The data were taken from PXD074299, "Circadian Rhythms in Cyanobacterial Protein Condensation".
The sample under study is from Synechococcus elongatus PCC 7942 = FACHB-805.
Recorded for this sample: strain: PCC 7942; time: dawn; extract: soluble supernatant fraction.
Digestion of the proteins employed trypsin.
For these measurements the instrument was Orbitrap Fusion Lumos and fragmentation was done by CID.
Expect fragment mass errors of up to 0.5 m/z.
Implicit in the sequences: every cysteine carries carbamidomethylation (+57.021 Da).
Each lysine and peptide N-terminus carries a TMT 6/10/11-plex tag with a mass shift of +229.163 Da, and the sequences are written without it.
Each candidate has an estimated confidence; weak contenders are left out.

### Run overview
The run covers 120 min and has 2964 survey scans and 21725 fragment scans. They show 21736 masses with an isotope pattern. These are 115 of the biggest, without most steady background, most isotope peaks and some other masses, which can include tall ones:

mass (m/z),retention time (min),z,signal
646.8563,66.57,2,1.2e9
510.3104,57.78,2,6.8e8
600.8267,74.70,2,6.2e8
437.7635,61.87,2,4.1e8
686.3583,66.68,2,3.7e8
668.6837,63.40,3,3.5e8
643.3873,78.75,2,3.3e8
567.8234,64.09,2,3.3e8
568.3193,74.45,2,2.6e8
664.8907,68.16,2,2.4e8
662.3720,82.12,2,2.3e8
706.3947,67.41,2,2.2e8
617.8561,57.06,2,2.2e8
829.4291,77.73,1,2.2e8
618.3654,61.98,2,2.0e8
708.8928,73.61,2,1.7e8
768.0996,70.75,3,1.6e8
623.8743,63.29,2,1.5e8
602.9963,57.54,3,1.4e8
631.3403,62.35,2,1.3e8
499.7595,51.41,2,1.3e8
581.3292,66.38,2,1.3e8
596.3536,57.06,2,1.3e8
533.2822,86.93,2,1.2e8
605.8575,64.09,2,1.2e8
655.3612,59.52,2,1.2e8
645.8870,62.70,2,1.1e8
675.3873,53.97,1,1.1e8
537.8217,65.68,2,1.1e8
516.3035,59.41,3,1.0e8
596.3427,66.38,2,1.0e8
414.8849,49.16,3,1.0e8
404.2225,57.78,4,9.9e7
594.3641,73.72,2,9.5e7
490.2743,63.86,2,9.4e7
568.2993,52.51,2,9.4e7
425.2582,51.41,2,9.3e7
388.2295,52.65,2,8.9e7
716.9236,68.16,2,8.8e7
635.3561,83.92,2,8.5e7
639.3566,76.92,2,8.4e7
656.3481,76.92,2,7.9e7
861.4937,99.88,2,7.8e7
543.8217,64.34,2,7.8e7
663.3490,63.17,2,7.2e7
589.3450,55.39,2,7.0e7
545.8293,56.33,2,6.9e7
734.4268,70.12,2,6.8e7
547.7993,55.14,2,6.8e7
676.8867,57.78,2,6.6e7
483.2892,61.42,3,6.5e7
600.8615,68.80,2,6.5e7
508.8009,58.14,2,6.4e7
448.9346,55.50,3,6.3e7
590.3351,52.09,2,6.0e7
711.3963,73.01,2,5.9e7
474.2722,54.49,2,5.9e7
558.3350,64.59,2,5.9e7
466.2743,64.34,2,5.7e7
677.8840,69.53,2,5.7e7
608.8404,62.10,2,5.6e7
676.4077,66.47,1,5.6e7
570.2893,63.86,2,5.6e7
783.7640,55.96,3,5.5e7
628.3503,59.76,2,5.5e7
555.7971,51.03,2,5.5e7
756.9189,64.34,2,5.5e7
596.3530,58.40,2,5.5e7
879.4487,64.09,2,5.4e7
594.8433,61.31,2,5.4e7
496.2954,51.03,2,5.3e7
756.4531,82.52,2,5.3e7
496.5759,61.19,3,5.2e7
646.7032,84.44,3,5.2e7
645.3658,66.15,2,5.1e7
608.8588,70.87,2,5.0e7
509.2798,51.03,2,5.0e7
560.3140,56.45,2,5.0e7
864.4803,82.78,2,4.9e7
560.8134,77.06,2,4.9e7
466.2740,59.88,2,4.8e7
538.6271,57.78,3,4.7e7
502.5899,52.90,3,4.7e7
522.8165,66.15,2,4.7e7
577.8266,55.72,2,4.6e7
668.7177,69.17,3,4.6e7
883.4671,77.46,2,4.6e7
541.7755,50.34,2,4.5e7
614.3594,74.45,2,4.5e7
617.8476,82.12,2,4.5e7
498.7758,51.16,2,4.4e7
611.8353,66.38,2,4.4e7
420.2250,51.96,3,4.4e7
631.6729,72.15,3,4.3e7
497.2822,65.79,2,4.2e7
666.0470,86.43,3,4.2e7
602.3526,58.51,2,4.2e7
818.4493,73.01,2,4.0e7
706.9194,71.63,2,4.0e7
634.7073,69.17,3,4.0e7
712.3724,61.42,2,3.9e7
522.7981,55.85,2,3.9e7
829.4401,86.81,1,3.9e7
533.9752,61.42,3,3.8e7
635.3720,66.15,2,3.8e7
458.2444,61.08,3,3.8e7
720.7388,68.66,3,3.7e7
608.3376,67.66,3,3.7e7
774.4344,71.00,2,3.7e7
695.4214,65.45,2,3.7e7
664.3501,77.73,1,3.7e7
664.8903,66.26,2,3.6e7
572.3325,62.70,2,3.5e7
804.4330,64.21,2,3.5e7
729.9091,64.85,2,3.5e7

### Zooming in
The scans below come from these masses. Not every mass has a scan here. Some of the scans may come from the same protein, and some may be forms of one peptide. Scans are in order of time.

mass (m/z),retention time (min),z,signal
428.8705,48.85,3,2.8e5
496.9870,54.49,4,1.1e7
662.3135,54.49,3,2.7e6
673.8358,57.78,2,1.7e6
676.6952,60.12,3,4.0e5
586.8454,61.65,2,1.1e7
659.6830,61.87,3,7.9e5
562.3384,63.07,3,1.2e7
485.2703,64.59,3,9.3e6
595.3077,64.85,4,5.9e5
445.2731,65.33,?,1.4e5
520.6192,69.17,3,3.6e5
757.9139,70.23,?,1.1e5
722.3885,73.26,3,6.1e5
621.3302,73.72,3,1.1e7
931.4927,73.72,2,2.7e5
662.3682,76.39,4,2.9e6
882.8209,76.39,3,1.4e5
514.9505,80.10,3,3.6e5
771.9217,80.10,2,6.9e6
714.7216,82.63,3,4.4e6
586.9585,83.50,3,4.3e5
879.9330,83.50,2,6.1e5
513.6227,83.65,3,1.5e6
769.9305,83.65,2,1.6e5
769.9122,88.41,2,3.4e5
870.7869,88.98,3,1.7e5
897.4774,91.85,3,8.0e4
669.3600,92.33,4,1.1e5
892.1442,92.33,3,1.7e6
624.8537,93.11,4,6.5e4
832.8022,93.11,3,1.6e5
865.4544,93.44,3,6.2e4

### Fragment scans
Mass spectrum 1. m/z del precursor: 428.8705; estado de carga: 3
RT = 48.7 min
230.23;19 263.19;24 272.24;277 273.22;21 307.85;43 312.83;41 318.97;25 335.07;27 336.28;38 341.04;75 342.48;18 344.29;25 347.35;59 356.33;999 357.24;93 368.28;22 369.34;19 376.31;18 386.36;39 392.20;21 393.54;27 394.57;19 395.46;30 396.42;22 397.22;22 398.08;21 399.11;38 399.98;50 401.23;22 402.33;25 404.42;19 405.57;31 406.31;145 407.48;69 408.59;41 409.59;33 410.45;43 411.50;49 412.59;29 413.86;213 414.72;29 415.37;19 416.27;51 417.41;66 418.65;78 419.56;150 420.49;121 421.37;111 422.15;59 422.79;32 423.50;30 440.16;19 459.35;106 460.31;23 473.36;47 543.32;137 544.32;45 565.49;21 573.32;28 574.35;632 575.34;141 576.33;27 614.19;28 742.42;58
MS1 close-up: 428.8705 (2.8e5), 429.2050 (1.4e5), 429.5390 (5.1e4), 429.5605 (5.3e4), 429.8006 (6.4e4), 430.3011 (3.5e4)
Proposed sequence: NDDPAHACR
Conf.: 0.99
Other possibilities: none
Source protein: 3-oxoacyl-[acyl-carrier-protein] synthase 2 (Synpcc7942_0537, Q31QV0)
Fragment assignments: y4^2 = 272.24, b1 = 344.29, y6^2 = 356.33, y3 = 406.31, y7^2 = 413.86, b2 = 459.35, b2 isotope = 460.31, y4 = 543.32, y4 isotope = 544.32, b3 = 574.35, b3 isotope = 575.34, b5 = 742.42

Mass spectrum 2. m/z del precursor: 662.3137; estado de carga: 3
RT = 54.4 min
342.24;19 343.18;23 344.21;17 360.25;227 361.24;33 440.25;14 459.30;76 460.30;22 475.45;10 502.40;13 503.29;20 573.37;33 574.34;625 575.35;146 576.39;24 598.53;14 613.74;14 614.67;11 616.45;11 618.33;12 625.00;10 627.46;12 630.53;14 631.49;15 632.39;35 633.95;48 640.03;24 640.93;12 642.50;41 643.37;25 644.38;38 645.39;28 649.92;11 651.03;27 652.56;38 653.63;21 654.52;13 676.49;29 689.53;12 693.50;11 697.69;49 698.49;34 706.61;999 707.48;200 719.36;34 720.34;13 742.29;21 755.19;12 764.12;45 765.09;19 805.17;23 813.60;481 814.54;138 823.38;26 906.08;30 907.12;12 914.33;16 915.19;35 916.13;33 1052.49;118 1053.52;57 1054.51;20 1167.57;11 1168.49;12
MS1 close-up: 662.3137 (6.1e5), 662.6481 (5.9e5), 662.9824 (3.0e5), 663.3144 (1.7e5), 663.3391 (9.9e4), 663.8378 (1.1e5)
Against scan 1, the neutral mass is about 700.33 Da heavier. Shared peaks include that scan's b2, b3 and b5. Shifted by that mass, divided by the ion's charge: scan 1's y6^2 to 706.61 (y12^2 here), y7^2 to 764.12 (y13^2 here).
Proposed sequence: NDDPAHACRPFDQGR
Conf.: 0.99
Other possibilities: none
Source protein: 3-oxoacyl-[acyl-carrier-protein] synthase 2 (Synpcc7942_0537, Q31QV0)
Fragment assignments: y3-17 = 343.18, y3 = 360.25, y3 isotope = 361.24, b2 = 459.30, b2 isotope = 460.30, b3 = 574.34, b3 isotope = 575.35, b9^2 = 633.95, y12^2 = 706.61, y6 = 719.36, y6 isotope = 720.34, b5 = 742.29, y13^2 = 764.12, b12^2 = 813.60, b14^2 = 906.08

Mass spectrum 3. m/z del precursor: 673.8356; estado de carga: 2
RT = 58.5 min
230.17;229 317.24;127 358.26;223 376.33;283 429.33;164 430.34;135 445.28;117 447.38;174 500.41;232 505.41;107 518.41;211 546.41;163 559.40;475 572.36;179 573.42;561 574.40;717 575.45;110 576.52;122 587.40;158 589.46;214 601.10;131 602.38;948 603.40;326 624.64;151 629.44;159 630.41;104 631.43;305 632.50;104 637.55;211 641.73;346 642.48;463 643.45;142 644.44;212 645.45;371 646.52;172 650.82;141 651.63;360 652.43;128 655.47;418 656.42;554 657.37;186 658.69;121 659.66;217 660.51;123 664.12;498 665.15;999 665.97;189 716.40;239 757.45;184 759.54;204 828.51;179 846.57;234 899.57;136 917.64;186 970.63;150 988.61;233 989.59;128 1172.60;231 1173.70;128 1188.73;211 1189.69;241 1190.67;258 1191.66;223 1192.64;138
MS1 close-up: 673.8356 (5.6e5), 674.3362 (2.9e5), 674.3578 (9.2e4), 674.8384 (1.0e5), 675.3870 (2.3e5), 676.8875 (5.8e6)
Proposed sequence: TNWPNQSDR
Conf.: 0.90
Other possibilities: none
Source protein: Protein splicing (Intein) site (Synpcc7942_1609, Q31MT0)
Fragment assignments: b2 = 445.28, y4 = 505.41, b3 = 631.43, b3 isotope = 632.50, parent-18^2 = 665.15, y6 = 716.40, b6 = 970.63, b8 = 1172.60, b8 isotope = 1173.70

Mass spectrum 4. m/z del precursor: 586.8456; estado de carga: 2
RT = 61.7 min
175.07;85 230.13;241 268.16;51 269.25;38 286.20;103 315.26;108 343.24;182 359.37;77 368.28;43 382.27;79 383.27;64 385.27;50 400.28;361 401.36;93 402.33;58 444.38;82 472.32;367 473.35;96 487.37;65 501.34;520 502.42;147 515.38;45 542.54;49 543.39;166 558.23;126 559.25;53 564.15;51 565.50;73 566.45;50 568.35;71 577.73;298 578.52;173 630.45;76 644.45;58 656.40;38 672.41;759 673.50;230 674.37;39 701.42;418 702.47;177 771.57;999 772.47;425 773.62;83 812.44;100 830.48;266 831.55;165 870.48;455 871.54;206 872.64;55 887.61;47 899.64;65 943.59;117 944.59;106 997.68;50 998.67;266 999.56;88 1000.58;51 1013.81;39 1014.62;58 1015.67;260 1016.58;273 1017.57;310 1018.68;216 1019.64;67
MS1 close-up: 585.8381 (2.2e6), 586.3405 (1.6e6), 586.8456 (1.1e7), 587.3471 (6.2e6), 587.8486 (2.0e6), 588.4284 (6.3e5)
Proposed sequence: LEAEVVQR
Conf.: 0.99
Other possibilities: none
Source protein: Protein splicing (Intein) site (Synpcc7942_1609, Q31MT0)
Fragment assignments: y1 = 175.07, y2-17 = 286.20, a1 = 315.26, b1 = 343.24, y3-17 = 385.27, a2 = 444.38, b2 = 472.32, b2 isotope = 473.35, y4 = 501.34, y4 isotope = 502.42, a3 = 515.38, b3 = 543.39, parent-18^2 = 577.73, y5 = 630.45, a4 = 644.45, b4 = 672.41, b4 isotope = 673.50, y6 = 701.42, y6 isotope = 702.47, b5 = 771.57, b5 isotope = 772.47, y7-18 = 812.44, y7 = 830.48, y7 isotope = 831.55, b6 = 870.48, b6 isotope = 871.54, b7 = 998.67, b7 isotope = 999.56

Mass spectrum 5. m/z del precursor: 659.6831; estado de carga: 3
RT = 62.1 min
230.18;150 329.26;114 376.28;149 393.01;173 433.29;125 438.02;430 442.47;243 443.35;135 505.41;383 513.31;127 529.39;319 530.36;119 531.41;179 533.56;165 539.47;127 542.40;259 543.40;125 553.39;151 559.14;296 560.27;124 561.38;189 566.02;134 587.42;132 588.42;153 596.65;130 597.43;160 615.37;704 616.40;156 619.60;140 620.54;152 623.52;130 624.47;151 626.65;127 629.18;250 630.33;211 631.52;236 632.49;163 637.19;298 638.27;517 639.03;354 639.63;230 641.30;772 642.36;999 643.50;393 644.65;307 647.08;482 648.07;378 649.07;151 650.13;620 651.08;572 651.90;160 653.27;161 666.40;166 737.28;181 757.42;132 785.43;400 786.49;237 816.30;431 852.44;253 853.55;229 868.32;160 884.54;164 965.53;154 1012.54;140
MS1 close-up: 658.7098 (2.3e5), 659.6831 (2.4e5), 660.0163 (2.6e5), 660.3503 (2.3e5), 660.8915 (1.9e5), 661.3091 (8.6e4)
Proposed sequence: SPQQDVQIDAHSLGPR
Conf.: 0.99
Other possibilities: none
Source protein: Coenzyme Q-binding protein COQ10 START domain-containing protein (Synpcc7942_0982, Q31PK7)
Fragment assignments: y3 = 329.26, y4 = 442.47, y5 = 529.39, y5 isotope = 530.36, b3 = 542.40, b3 isotope = 543.40, y6 = 666.40, a5 = 757.42, b5 = 785.43, b5 isotope = 786.49, y8 = 852.44, b6 = 884.54, y9 = 965.53, b7 = 1012.54

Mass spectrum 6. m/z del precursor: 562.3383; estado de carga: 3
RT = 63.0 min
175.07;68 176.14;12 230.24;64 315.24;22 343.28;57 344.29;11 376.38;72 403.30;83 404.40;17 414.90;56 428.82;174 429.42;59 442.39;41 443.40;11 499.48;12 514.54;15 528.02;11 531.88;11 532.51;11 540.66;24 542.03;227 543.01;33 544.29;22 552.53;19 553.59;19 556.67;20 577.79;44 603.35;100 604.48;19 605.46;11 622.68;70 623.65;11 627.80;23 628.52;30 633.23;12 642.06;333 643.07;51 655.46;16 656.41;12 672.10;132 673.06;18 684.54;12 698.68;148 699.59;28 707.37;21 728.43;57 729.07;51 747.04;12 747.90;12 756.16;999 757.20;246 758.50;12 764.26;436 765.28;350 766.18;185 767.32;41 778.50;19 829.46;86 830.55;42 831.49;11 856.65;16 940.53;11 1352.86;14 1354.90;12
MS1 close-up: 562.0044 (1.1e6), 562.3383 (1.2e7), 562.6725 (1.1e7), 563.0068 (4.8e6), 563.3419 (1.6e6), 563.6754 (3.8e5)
Proposed sequence: LVGKPEAEIDR
Conf.: 0.99
Other possibilities: none
Source protein: Uncharacterized protein (Synpcc7942_2469, Q31KC0)
Fragment assignments: y1 = 175.07, a1 = 315.24, b1 = 343.28, y3 = 403.30, y3 isotope = 404.40, b4^2 = 428.82, b2 = 442.39, b2 isotope = 443.40, b6^2 = 542.03, parent-18^3 = 556.67, y5 = 603.35, y5 isotope = 604.48, y9^2 = 622.68, b8^2 = 642.06, y10^2 = 672.10, b9^2 = 698.68, b10^2 = 756.16, y7 = 829.46, y7 isotope = 830.55, b4 = 856.65

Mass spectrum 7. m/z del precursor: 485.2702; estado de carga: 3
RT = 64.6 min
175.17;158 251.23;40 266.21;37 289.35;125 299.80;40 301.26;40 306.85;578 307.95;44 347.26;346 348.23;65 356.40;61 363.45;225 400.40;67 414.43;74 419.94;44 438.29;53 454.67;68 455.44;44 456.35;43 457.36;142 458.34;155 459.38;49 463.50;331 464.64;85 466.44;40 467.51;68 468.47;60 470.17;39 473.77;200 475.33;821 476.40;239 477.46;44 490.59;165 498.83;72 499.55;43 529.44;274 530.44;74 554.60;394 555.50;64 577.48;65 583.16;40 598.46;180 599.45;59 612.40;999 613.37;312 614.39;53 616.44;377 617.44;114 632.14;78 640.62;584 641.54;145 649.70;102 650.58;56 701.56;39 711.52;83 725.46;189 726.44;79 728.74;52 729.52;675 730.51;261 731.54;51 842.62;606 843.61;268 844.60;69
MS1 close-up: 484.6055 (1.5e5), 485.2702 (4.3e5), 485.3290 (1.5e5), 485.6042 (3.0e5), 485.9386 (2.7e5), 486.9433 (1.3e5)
Proposed sequence: AVESLLHQGDR
Conf.: 0.99
Other possibilities: none
Source protein: Flavoprotein (Synpcc7942_1810, Q31M79)
Fragment assignments: y1 = 175.17, b1 = 301.26, y5^2 = 306.85, y3 = 347.26, y6^2 = 363.45, b2 = 400.40, y7^2 = 419.94, y4-18 = 457.36, y4-17 = 458.34, y4-17 isotope = 459.38, y8^2 = 463.50, y4 = 475.33, y4 isotope = 476.40, b7^2 = 490.59, b3 = 529.44, b3 isotope = 530.44, b8^2 = 554.60, y10^2 = 577.48, b4-18 = 598.46, b4-18 isotope = 599.45, y5 = 612.40, y5 isotope = 613.37, b4 = 616.44, b4 isotope = 617.44, b10^2 = 640.62, b5-18 = 711.52, y6 = 725.46, y6 isotope = 726.44, b5 = 729.52, b5 isotope = 730.51, b6 = 842.62, b6 isotope = 843.61

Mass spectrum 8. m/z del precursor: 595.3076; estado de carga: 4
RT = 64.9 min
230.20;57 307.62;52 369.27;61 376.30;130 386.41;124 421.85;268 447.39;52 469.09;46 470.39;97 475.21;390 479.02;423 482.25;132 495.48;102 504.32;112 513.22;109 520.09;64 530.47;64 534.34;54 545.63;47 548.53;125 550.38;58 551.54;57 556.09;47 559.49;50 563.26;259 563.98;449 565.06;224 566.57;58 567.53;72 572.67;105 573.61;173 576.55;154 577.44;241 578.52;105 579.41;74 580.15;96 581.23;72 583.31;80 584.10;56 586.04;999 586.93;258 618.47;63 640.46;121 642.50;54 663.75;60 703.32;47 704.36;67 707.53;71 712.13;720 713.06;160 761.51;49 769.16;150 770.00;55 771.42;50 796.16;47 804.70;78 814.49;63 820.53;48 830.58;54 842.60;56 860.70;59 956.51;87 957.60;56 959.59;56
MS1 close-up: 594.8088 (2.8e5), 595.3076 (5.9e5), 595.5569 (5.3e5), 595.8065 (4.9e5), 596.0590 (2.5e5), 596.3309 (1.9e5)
Proposed sequence: HGAFEANPETGELVHLQSGR
Conf.: 0.95
Other possibilities: none
Source protein: TIGR02652 family protein (Synpcc7942_1960, Q31LS9)
Fragment assignments: b5^2 = 386.41, b6^2 = 421.85, y4 = 447.39, y13^3 = 475.21, b7^2 = 479.02, b3 = 495.48, y14^3 = 513.22, y10^2 = 548.53, y13^2 = 712.13, y14^2 = 769.16, b5 = 771.42, b6 = 842.60, b7 = 956.51, b7 isotope = 957.60

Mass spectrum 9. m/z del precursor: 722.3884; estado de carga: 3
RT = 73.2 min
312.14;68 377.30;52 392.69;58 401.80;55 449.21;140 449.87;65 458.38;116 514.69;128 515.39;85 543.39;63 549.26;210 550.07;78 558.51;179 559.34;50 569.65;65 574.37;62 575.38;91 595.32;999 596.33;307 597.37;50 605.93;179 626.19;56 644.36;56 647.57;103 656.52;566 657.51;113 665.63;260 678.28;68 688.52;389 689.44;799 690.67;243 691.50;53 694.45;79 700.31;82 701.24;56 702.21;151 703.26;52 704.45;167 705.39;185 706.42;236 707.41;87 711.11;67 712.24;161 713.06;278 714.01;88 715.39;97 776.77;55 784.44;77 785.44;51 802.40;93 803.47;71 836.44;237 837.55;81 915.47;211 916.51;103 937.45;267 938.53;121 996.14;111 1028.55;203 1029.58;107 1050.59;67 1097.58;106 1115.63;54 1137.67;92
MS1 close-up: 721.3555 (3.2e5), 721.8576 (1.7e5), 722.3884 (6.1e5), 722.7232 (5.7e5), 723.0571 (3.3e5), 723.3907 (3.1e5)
Proposed sequence: GQQGDSLLSLTLQPGEHR
Conf.: 0.99
Other possibilities: none
Source protein: DUF3370 domain-containing protein (Synpcc7942_1604, Q31MT5)
Fragment assignments: y2 = 312.14, b7^2 = 458.38, a3 = 515.39, b3 = 543.39, b9-18^2 = 549.26, b9^2 = 558.51, y5 = 595.32, y5 isotope = 596.33, b10-18^2 = 605.93, b11-18^2 = 656.52, b11^2 = 665.63, y6-18 = 705.39, b12-18^2 = 713.06, b5 = 715.39, b6-18 = 784.44, b6 = 802.40, y7 = 836.44, y7 isotope = 837.55, b7 = 915.47, b7 isotope = 916.51, y8 = 937.45, y8 isotope = 938.53, b17^2 = 996.14, b8 = 1028.55, b8 isotope = 1029.58, y9 = 1050.59, b9-18 = 1097.58, b9 = 1115.63, y10 = 1137.67

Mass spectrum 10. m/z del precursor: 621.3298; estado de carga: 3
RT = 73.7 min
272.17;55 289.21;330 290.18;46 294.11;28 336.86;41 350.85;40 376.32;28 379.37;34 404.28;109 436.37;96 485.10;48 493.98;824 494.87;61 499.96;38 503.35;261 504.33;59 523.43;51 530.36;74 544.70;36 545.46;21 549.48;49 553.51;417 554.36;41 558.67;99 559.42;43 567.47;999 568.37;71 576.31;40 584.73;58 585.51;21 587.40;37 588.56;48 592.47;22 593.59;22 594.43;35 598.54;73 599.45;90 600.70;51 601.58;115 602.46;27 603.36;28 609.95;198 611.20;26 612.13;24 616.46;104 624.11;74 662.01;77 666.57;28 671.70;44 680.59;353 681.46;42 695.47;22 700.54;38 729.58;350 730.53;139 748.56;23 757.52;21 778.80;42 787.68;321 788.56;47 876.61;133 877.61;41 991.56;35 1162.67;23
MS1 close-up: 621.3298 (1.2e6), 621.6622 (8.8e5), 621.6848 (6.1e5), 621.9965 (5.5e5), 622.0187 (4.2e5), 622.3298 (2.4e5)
Proposed sequence: YHGLGNDFILVDNR
Conf.: 0.99
Other possibilities: none
Source protein: Diaminopimelate epimerase (dapF, Q31LW2)
Fragment assignments: y2-17 = 272.17, y2 = 289.21, y3 = 404.28, b6^2 = 436.37, b7^2 = 493.98, y4 = 503.35, y4 isotope = 504.33, b2 = 530.36, y9^2 = 553.51, b8-18^2 or b8-17^2 = 558.67, a3 = 559.42, b8^2 = 567.47, b3 = 587.40, y5-17 = 599.45, y5 = 616.46, b10^2 = 680.59, b4 = 700.54, y6 = 729.58, y6 isotope = 730.53, b5 = 757.52, b12^2 = 787.68, y7 = 876.61, y7 isotope = 877.61, y8 = 991.56, y10 = 1162.67

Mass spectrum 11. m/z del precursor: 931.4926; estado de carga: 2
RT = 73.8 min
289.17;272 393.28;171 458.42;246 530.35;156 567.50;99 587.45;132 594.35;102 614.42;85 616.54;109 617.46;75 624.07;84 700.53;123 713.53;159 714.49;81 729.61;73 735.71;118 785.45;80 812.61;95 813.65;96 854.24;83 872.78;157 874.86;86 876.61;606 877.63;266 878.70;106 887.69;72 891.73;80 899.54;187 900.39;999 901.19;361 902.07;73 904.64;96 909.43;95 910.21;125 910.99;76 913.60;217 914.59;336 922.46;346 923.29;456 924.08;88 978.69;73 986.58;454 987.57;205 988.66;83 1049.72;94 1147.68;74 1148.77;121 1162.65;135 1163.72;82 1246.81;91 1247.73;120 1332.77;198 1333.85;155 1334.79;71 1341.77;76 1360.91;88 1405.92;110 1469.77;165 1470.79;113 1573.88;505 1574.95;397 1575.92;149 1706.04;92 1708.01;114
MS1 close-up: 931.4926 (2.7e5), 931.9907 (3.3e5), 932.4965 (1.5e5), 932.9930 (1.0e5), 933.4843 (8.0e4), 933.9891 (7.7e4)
The same neutral mass as scan 10, in a different charge state and at about the same time. The peaks in common include scan 10's b2, b3, b4, b8^2, y2, y5, y7 and y10.
Proposed sequence: YHGLGNDFILVDNR
Conf.: 0.99
Other possibilities: none
Source protein: Diaminopimelate epimerase (dapF, Q31LW2)
Fragment assignments: y2 = 289.17, b1 = 393.28, b2 = 530.35, b8^2 = 567.50, b3 = 587.45, y5 = 616.54, b9^2 = 624.07, b4 = 700.53, y13^2 = 735.71, y7 = 876.61, y7 isotope = 877.63, parent-18^2 = 922.46, b7 = 986.58, b7 isotope = 987.57, y10 = 1162.65, y10 isotope = 1163.72, b9 = 1246.81, y12 = 1332.77, y12 isotope = 1333.85, b10-18 = 1341.77, y13 = 1469.77, y13 isotope = 1470.79, b12 = 1573.88, b12 isotope = 1574.95

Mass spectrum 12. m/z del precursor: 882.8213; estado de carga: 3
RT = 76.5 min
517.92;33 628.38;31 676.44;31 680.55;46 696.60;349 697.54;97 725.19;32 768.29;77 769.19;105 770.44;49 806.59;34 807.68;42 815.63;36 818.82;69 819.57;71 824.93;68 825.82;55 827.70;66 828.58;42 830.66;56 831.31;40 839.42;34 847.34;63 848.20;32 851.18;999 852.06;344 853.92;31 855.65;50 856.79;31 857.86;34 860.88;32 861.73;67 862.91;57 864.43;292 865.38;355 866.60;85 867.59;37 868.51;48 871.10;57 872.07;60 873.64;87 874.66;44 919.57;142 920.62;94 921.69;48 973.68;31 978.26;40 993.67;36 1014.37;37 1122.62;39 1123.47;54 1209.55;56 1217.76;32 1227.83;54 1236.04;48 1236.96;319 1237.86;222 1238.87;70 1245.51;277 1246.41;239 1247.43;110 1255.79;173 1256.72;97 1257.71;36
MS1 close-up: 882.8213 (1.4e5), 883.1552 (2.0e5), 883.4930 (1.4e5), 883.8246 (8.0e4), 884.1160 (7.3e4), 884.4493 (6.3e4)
Proposed sequence: NKYEFDKDLNAFALDR
Conf.: 0.99
Other possibilities: none
Source protein: Inorganic pyrophosphatase (ppa, Q31NF6)
Fragment assignments: y9^2 = 517.92, y10^2 = 696.60, y7 = 806.59, y12^2 = 827.70, b3 or b8^2 = 864.43, y8 = 919.57, y8 isotope = 920.62, y14^2 = 973.68, b10^2 = 978.26, b4 = 993.67, b15^2 = 1236.96, b6 = 1255.79, b6 isotope = 1256.72

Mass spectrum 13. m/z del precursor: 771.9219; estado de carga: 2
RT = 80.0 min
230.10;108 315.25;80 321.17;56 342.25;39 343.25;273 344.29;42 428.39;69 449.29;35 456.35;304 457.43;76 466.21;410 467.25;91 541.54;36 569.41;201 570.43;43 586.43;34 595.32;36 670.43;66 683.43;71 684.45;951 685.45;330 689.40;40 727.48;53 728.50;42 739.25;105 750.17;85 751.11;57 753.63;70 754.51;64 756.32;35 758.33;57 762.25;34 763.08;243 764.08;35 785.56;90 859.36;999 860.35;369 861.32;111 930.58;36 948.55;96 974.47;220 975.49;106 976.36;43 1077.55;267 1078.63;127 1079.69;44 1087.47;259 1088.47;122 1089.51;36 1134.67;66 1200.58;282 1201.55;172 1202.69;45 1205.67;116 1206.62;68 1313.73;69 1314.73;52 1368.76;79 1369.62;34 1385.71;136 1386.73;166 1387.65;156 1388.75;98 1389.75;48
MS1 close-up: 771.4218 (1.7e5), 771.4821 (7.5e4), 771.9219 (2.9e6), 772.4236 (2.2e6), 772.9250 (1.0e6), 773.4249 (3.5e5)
Proposed sequence: LLLDTYEGAYR
Conf.: 0.99
Other possibilities: none
Source protein: DUF1824 domain-containing protein (Synpcc7942_1866, Q31M23)
Fragment assignments: a1 = 315.25, y2-17 = 321.17, b1 = 343.25, a2 = 428.39, y4-17 = 449.29, b2 = 456.35, b2 isotope = 457.43, y4 = 466.21, y4 isotope = 467.25, a3 = 541.54, b3 = 569.41, b3 isotope = 570.43, y5 = 595.32, b4 = 684.45, b4 isotope = 685.45, y6 = 758.33, parent-18^2 = 763.08, b5 = 785.56, y7 = 859.36, y7 isotope = 860.35, b6-18 = 930.58, b6 = 948.55, y8 = 974.47, y8 isotope = 975.49, b7 = 1077.55, b7 isotope = 1078.63, y9 = 1087.47, y9 isotope = 1088.47, b8 = 1134.67, y10 = 1200.58, y10 isotope = 1201.55, b9 = 1205.67, b9 isotope = 1206.62, b10 = 1368.76, b10 isotope = 1369.62

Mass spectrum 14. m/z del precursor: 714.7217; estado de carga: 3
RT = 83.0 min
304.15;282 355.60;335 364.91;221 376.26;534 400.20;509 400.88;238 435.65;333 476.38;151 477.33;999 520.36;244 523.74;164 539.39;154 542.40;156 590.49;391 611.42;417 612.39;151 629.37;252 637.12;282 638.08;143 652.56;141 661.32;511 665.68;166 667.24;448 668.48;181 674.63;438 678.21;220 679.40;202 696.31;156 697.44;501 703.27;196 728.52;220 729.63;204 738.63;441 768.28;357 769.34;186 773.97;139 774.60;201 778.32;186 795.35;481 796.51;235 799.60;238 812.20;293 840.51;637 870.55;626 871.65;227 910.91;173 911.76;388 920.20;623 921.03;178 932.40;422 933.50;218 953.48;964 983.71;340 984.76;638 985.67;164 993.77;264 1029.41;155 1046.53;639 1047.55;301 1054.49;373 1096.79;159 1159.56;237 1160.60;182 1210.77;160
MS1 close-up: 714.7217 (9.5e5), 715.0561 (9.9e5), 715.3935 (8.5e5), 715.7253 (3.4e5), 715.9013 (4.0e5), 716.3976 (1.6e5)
Proposed sequence: AGAISVAALLNHQFSEER
Conf.: 0.99
Other possibilities: none
Source protein: Protein splicing (Intein) site (Synpcc7942_1609, Q31MT0)
Fragment assignments: y2 = 304.15, b6^2 = 364.91, y4 = 520.36, y8^2 = 523.74, b4 = 542.40, b5-18 = 611.42, b5-18 isotope = 612.39, b5 = 629.37, y10^2 = 637.12, y5 = 667.24, b12^2 = 674.63, b6 = 728.52, b13^2 = 738.63, y6-17 = 778.32, y6 = 795.35, y6 isotope = 796.51, b7 = 799.60, b14^2 = 812.20, b8 = 870.55, b8 isotope = 871.65, b16^2 = 920.20, y7 = 932.40, y7 isotope = 933.50, b9 = 983.71, b17^2 = 984.76, y8-17 = 1029.41, y8 = 1046.53, y8 isotope = 1047.55, b10 = 1096.79, y9 = 1159.56, y9 isotope = 1160.60, b11 = 1210.77

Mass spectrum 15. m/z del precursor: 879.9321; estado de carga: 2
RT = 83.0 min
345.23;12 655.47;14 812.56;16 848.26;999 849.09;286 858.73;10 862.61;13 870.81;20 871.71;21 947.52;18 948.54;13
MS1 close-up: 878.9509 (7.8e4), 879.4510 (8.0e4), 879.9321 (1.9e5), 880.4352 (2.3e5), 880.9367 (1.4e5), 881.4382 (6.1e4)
Proposed sequence: DFYYETM(ox)YILR
Conf.: 0.90
Other possibilities: none
Source protein: Small ribosomal subunit protein bS6 (rpsF, Q31SC5)
Fragment assignments: b3 = 655.47, parent-18^2 = 870.81, b5 = 947.52, b5 isotope = 948.54

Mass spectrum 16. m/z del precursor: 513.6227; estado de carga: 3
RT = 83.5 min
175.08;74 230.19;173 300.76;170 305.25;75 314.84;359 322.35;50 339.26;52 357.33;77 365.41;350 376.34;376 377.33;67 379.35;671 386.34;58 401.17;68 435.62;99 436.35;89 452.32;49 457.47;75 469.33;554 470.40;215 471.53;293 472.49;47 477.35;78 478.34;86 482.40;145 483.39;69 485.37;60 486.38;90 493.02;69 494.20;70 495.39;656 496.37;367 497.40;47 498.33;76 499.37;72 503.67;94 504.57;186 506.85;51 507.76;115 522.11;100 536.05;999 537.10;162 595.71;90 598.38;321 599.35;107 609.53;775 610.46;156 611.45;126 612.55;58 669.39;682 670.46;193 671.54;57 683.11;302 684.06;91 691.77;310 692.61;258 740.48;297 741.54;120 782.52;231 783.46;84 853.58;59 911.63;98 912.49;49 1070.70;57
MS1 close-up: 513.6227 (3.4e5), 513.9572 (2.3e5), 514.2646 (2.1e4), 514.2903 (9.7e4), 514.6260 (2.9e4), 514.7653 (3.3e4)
Proposed sequence: RLEEIAEFFR
Conf.: 0.99
Other possibilities: none
Source protein: Inorganic pyrophosphatase (ppa, Q31NF6)
Fragment assignments: y1 = 175.08, y2-17 = 305.25, b3^2 = 314.84, y2 = 322.35, b4^2 = 379.35, b1 = 386.34, y3-17 = 452.32, y3 = 469.33, y3 isotope = 470.40, b6^2 or a2 = 471.53, b2-17 = 482.40, parent-18^3 = 507.76, b7^2 = 536.05, y4 = 598.38, y4 isotope = 599.35, b8^2 = 609.53, y5 = 669.39, y5 isotope = 670.46, b9^2 = 683.11, b4-17 = 740.48, b4-17 isotope = 741.54, y6 = 782.52, y6 isotope = 783.46, b5-17 = 853.58, y7 = 911.63, y7 isotope = 912.49, b7 = 1070.70

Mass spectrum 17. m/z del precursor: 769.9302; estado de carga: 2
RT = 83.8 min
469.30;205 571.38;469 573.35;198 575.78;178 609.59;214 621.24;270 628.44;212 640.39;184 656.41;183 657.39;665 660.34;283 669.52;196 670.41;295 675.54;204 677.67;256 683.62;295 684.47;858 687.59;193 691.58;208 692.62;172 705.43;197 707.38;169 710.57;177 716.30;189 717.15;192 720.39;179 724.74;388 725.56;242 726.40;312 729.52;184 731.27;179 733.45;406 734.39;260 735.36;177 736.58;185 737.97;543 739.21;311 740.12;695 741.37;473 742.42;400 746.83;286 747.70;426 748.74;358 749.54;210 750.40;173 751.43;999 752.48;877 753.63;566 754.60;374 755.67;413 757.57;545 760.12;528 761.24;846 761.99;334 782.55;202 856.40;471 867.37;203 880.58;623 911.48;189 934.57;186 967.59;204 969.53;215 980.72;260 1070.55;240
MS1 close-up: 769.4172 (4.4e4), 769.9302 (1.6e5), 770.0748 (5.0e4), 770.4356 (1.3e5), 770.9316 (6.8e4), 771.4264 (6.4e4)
Proposed sequence: RLEEIAEFFR
Conf.: 0.50
Other possibilities: none
Source protein: Inorganic pyrophosphatase (ppa, Q31NF6), if the peptide is right
Fragment assignments: y3 = 469.30, b3 = 628.44, y5 = 669.52, a4 = 729.52, b4 = 757.57, parent-18^2 = 761.24, y6 = 782.55, y7 = 911.48, b7 = 1070.55

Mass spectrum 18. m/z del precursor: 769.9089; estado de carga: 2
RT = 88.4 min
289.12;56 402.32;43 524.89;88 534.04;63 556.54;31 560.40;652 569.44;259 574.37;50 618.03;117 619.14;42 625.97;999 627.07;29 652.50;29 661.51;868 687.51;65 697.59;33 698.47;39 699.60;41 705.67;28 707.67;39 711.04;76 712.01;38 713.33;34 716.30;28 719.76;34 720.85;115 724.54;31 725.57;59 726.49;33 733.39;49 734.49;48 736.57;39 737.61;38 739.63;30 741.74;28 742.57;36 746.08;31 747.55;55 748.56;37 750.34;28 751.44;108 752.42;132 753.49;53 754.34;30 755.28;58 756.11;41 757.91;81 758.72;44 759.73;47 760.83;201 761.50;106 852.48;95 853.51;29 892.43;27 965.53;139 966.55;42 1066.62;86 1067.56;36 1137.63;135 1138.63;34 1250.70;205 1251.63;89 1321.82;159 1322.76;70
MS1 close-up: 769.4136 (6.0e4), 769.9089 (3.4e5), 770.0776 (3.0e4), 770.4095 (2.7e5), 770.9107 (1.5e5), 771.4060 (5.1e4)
Proposed sequence: YCEAVLTAIAQA
Conf.: 0.99
Other possibilities: none
Source protein: Uncharacterized protein (Synpcc7942_1350, Q31NI9)
Fragment assignments: y3 = 289.12, y4 = 402.32, y6 = 574.37, y7 = 687.51, parent-18^2 = 760.83, b5 = 852.48, b5 isotope = 853.51, b6 = 965.53, b6 isotope = 966.55, b7 = 1066.62, b7 isotope = 1067.56, b8 = 1137.63, b8 isotope = 1138.63, b9 = 1250.70, b9 isotope = 1251.63, b10 = 1321.82, b10 isotope = 1322.76

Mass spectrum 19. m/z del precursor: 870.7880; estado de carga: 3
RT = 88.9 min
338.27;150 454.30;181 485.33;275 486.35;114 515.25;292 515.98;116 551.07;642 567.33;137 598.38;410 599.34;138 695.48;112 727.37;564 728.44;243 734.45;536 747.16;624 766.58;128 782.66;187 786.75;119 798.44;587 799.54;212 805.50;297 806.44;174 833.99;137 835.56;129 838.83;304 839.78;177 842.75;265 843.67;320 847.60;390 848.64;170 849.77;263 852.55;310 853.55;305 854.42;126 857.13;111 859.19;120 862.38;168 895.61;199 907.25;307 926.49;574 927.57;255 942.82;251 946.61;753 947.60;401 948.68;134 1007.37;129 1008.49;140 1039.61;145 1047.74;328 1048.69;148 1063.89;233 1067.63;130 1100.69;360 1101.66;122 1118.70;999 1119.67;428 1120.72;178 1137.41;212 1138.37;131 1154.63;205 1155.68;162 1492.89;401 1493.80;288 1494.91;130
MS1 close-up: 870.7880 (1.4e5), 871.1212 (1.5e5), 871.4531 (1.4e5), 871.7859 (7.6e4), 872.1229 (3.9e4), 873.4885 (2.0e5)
Proposed sequence: CSASVLVTAPLQDLGAAELM(ox)YR
Conf.: 0.99
Other possibilities: none
Source protein: Transcriptional regulator, GntR family (Synpcc7942_0090, Q31S47)
Fragment assignments: y2 = 338.27, y3 = 485.33, y3 isotope = 486.35, y4 = 598.38, y4 isotope = 599.34, y5 = 727.37, y5 isotope = 728.44, b5 = 734.45, y13^2 = 747.16, y14^2 = 782.66, b13^2 = 786.75, y6 = 798.44, y6 isotope = 799.54, b14-18^2 = 833.99, b6 = 847.60, b6 isotope = 848.64, b16^2 = 907.25, y8 = 926.49, y8 isotope = 927.57, b17^2 = 942.82, b7 = 946.61, b7 isotope = 947.60, b18^2 = 1007.37, y9 = 1039.61, b8 = 1047.74, b8 isotope = 1048.69, b19^2 = 1063.89, y20^2 = 1067.63, b9-18 = 1100.69, b9-18 isotope = 1101.66, b9 = 1118.70, b9 isotope = 1119.67, b20^2 = 1137.41, y10 = 1154.63, y10 isotope = 1155.68, y13 = 1492.89, y13 isotope = 1493.80

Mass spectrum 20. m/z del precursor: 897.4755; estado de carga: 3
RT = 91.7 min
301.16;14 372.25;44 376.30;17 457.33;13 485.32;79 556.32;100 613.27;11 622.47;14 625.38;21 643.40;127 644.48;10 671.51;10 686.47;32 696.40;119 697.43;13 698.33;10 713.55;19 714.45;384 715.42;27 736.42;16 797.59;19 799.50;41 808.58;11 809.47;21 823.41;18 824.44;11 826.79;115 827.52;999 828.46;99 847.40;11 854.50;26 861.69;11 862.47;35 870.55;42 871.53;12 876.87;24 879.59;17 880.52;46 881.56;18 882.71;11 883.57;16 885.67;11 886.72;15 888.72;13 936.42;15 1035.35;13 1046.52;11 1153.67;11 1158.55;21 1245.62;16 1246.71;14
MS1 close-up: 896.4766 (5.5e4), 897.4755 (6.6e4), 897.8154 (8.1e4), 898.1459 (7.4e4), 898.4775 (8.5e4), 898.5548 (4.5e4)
Proposed sequence: QVVSSSEQLQSCQAEIIELRR isolated at M+1
Conf.: 0.90
Other possibilities: none
Fragment assignments: b3 = 556.32, b4 = 643.40, b4 isotope = 644.48, y5 = 686.47

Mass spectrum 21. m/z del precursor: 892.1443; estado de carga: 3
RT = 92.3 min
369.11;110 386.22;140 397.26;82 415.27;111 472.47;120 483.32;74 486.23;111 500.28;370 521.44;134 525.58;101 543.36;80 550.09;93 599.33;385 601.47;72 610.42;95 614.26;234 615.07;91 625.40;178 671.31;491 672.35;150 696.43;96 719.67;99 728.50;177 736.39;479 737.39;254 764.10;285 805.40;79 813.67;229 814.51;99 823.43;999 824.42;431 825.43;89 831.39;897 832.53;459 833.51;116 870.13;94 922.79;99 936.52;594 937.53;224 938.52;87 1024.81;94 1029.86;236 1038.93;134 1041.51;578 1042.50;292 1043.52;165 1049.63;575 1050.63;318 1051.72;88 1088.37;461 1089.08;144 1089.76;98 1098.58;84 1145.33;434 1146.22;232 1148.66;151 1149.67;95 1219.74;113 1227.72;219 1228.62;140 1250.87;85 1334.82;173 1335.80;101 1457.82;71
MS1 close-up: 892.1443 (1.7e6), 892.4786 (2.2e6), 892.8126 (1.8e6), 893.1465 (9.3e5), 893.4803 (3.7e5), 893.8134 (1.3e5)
Proposed sequence: LEAQCPIGELDAVLLSHVNPNR
Conf.: 0.99
Other possibilities: none
Source protein: Flavoprotein (Synpcc7942_1810, Q31M79)
Fragment assignments: y3 = 386.22, y4 = 500.28, b3 = 543.36, y5 = 599.33, y11-18^2 = 601.47, y11^2 = 610.42, b4 = 671.31, b4 isotope = 672.35, b11^2 = 728.50, y6 = 736.39, y6 isotope = 737.39, b12^2 = 764.10, y7-18 = 805.40, b13^2 = 813.67, y7 = 823.43, y7 isotope = 824.42, b5 = 831.39, b5 isotope = 832.53, b14^2 = 870.13, y17^2 = 922.79, y8 = 936.52, y8 isotope = 937.53, b7 = 1041.51, b7 isotope = 1042.50, y9 = 1049.63, y9 isotope = 1050.63, b18^2 = 1088.37, b8 = 1098.58, b19^2 = 1145.33, y10 = 1148.66, y10 isotope = 1149.67, y11 = 1219.74, b9 = 1227.72, b9 isotope = 1228.62, b21^2 = 1250.87, y12 = 1334.82, y12 isotope = 1335.80

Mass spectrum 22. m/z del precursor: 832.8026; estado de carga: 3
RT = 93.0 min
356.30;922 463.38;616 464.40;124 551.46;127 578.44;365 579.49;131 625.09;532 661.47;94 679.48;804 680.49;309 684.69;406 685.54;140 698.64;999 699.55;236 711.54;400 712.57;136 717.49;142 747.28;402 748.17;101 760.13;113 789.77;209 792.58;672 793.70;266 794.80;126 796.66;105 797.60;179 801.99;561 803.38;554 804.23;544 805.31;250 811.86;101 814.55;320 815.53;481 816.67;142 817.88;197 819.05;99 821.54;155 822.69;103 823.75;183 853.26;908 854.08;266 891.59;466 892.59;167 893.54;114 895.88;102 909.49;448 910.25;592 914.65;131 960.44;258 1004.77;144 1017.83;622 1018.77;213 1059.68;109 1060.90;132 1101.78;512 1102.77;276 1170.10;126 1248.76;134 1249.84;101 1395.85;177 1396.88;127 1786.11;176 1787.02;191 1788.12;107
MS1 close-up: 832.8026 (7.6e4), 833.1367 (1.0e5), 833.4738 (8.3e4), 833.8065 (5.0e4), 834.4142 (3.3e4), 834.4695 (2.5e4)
Proposed sequence: RLPN(deam)FFENFPIVLTDSK
Conf.: 0.95
Other possibilities: none
Source protein: Photosystem II CP47 reaction center protein (psbB, P31094)
Fragment assignments: b4^2 = 356.30, y2 = 463.38, y2 isotope = 464.40, y8^2 = 551.46, y3 = 578.44, y9^2 or b8^2 = 625.09, y4-18 = 661.47, y4 = 679.48, y4 isotope = 680.49, b9^2 = 698.64, b4 = 711.54, b4 isotope = 712.57, b10^2 = 747.28, y5 = 792.58, y5 isotope = 793.70, b11^2 = 803.38, b12^2 = 853.26, y6 = 891.59, y6 isotope = 892.59, b13^2 = 909.49, b14^2 = 960.44, y7 = 1004.77, b15^2 = 1017.83, y8 = 1101.78, y8 isotope = 1102.77, b8 or y9 = 1248.76, b9 = 1395.85, b9 isotope = 1396.88, y13 = 1786.11, y13 isotope = 1787.02

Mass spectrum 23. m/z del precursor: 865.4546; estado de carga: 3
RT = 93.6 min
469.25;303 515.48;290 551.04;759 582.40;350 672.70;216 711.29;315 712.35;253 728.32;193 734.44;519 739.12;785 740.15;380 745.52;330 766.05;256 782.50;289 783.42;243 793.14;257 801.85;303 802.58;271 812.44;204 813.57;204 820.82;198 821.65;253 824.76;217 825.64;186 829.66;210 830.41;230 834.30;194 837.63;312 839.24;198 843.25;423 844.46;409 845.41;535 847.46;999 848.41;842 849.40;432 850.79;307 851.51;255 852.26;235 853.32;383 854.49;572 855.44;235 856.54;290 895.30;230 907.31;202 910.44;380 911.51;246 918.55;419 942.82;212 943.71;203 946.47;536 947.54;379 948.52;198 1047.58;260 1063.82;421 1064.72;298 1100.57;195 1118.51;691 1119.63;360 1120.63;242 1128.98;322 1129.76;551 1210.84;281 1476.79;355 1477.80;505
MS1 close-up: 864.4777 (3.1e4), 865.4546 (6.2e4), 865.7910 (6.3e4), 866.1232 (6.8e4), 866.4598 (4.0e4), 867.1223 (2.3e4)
Relative to scan 19, the neutral mass is about 16.00 Da lighter. Recurring here: that scan's b5, b6, b7, b8, b9, b16^2, b17^2 and b19^2. Moved by the same mass, divided by the ion's charge: that scan's b20^2 to 1128.98, y3 to 469.25, y4 to 582.40, y5 to 711.29, y6 to 782.50.
Proposed sequence: CSASVLVTAPLQDLGAAELMYR
Conf.: 0.99
Other possibilities: none
Source protein: Transcriptional regulator, GntR family (Synpcc7942_0090, Q31S47)
Fragment assignments: y3 = 469.25, y4 = 582.40, y5 = 711.29, b5 = 734.44, y13^2 = 739.12, y6 = 782.50, y15^2 = 824.76, b14^2 = 843.25, b6 = 847.46, y7 = 853.32, b16^2 = 907.31, y8 = 910.44, y8 isotope = 911.51, b17^2 = 942.82, b7 = 946.47, b7 isotope = 947.54, b8 = 1047.58, b19^2 = 1063.82, b9-18 = 1100.57, b9 = 1118.51, b9 isotope = 1119.63, b20^2 = 1128.98, b21^2 = 1210.84, y13 = 1476.79

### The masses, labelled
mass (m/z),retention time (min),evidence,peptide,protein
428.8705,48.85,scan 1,NDDPAHACR,3-oxoacyl-[acyl-carrier-protein] synthase 2 (Q31QV0)
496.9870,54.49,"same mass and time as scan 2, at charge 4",NDDPAHACRPFDQGR,3-oxoacyl-[acyl-carrier-protein] synthase 2 (Q31QV0)
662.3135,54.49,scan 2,NDDPAHACRPFDQGR,3-oxoacyl-[acyl-carrier-protein] synthase 2 (Q31QV0)
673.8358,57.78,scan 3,TNWPNQSDR,Protein splicing (Intein) site (Q31MT0)
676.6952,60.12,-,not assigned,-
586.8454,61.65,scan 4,LEAEVVQR,Protein splicing (Intein) site (Q31MT0)
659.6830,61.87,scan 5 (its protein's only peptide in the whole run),SPQQDVQIDAHSLGPR,Coenzyme Q-binding protein COQ10 START domain-containing protein (Q31PK7) (rests on one peptide)
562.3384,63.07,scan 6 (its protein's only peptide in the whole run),LVGKPEAEIDR,Uncharacterized protein (Q31KC0) (rests on one peptide)
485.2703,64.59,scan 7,AVESLLHQGDR,Flavoprotein (Q31M79)
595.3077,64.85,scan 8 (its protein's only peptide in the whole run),HGAFEANPETGELVHLQSGR,TIGR02652 family protein (Q31LS9) (rests on one peptide)
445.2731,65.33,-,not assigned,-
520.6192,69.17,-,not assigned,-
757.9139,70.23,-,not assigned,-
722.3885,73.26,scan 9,GQQGDSLLSLTLQPGEHR,DUF3370 domain-containing protein (Q31MT5)
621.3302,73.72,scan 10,YHGLGNDFILVDNR,dapF
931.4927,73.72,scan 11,YHGLGNDFILVDNR,dapF
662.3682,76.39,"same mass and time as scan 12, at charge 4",NKYEFDKDLNAFALDR,ppa
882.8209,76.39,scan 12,NKYEFDKDLNAFALDR,ppa
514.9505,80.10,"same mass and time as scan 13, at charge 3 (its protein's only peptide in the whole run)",LLLDTYEGAYR,DUF1824 domain-containing protein (Q31M23) (rests on one peptide)
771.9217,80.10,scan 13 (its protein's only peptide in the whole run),LLLDTYEGAYR,DUF1824 domain-containing protein (Q31M23) (rests on one peptide)
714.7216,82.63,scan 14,AGAISVAALLNHQFSEER,Protein splicing (Intein) site (Q31MT0)
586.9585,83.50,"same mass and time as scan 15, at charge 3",DFYYETM(ox)YILR,rpsF
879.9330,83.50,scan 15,DFYYETM(ox)YILR,rpsF
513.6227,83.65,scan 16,RLEEIAEFFR,ppa
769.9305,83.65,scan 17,RLEEIAEFFR (only a guess),"ppa, if the peptide is right"
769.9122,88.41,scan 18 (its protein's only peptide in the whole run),YCEAVLTAIAQA,Uncharacterized protein (Q31NI9) (rests on one peptide)
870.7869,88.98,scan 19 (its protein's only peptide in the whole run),CSASVLVTAPLQDLGAAELM(ox)YR,"Transcriptional regulator, GntR family (Q31S47) (rests on one peptide)"
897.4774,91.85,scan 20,QVVSSSEQLQSCQAEIIELRR isolated at M+1,-
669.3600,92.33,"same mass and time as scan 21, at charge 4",LEAQCPIGELDAVLLSHVNPNR,Flavoprotein (Q31M79)
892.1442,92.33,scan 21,LEAQCPIGELDAVLLSHVNPNR,Flavoprotein (Q31M79)
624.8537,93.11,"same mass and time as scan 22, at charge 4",RLPN(deam)FFENFPIVLTDSK,psbB
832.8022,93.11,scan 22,RLPN(deam)FFENFPIVLTDSK,psbB
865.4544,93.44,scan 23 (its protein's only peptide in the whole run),CSASVLVTAPLQDLGAAELMYR,"Transcriptional regulator, GntR family (Q31S47) (rests on one peptide)"

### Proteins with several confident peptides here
- Scans 1 and 2: 2 peptides of 3-oxoacyl-[acyl-carrier-protein] synthase 2 (Synpcc7942_0537, Q31QV0). These scans cover residues 216-230 of its 417 residues.
- Scans 3, 4 and 14: 3 peptides of Protein splicing (Intein) site (Synpcc7942_1609, Q31MT0). These scans cover residues 388-396, 814-831 and 1091-1098 of its 1137 residues.
- Scans 7 and 21: 2 peptides of Flavoprotein (Synpcc7942_1810, Q31M79). These scans cover residues 71-92 and 480-490 of its 584 residues.
- Scans 12 and 16: 2 peptides of Inorganic pyrophosphatase (ppa, Q31NF6). These scans cover residues 27-42 and 127-136 of its 170 residues. Scan 17 may belong here too.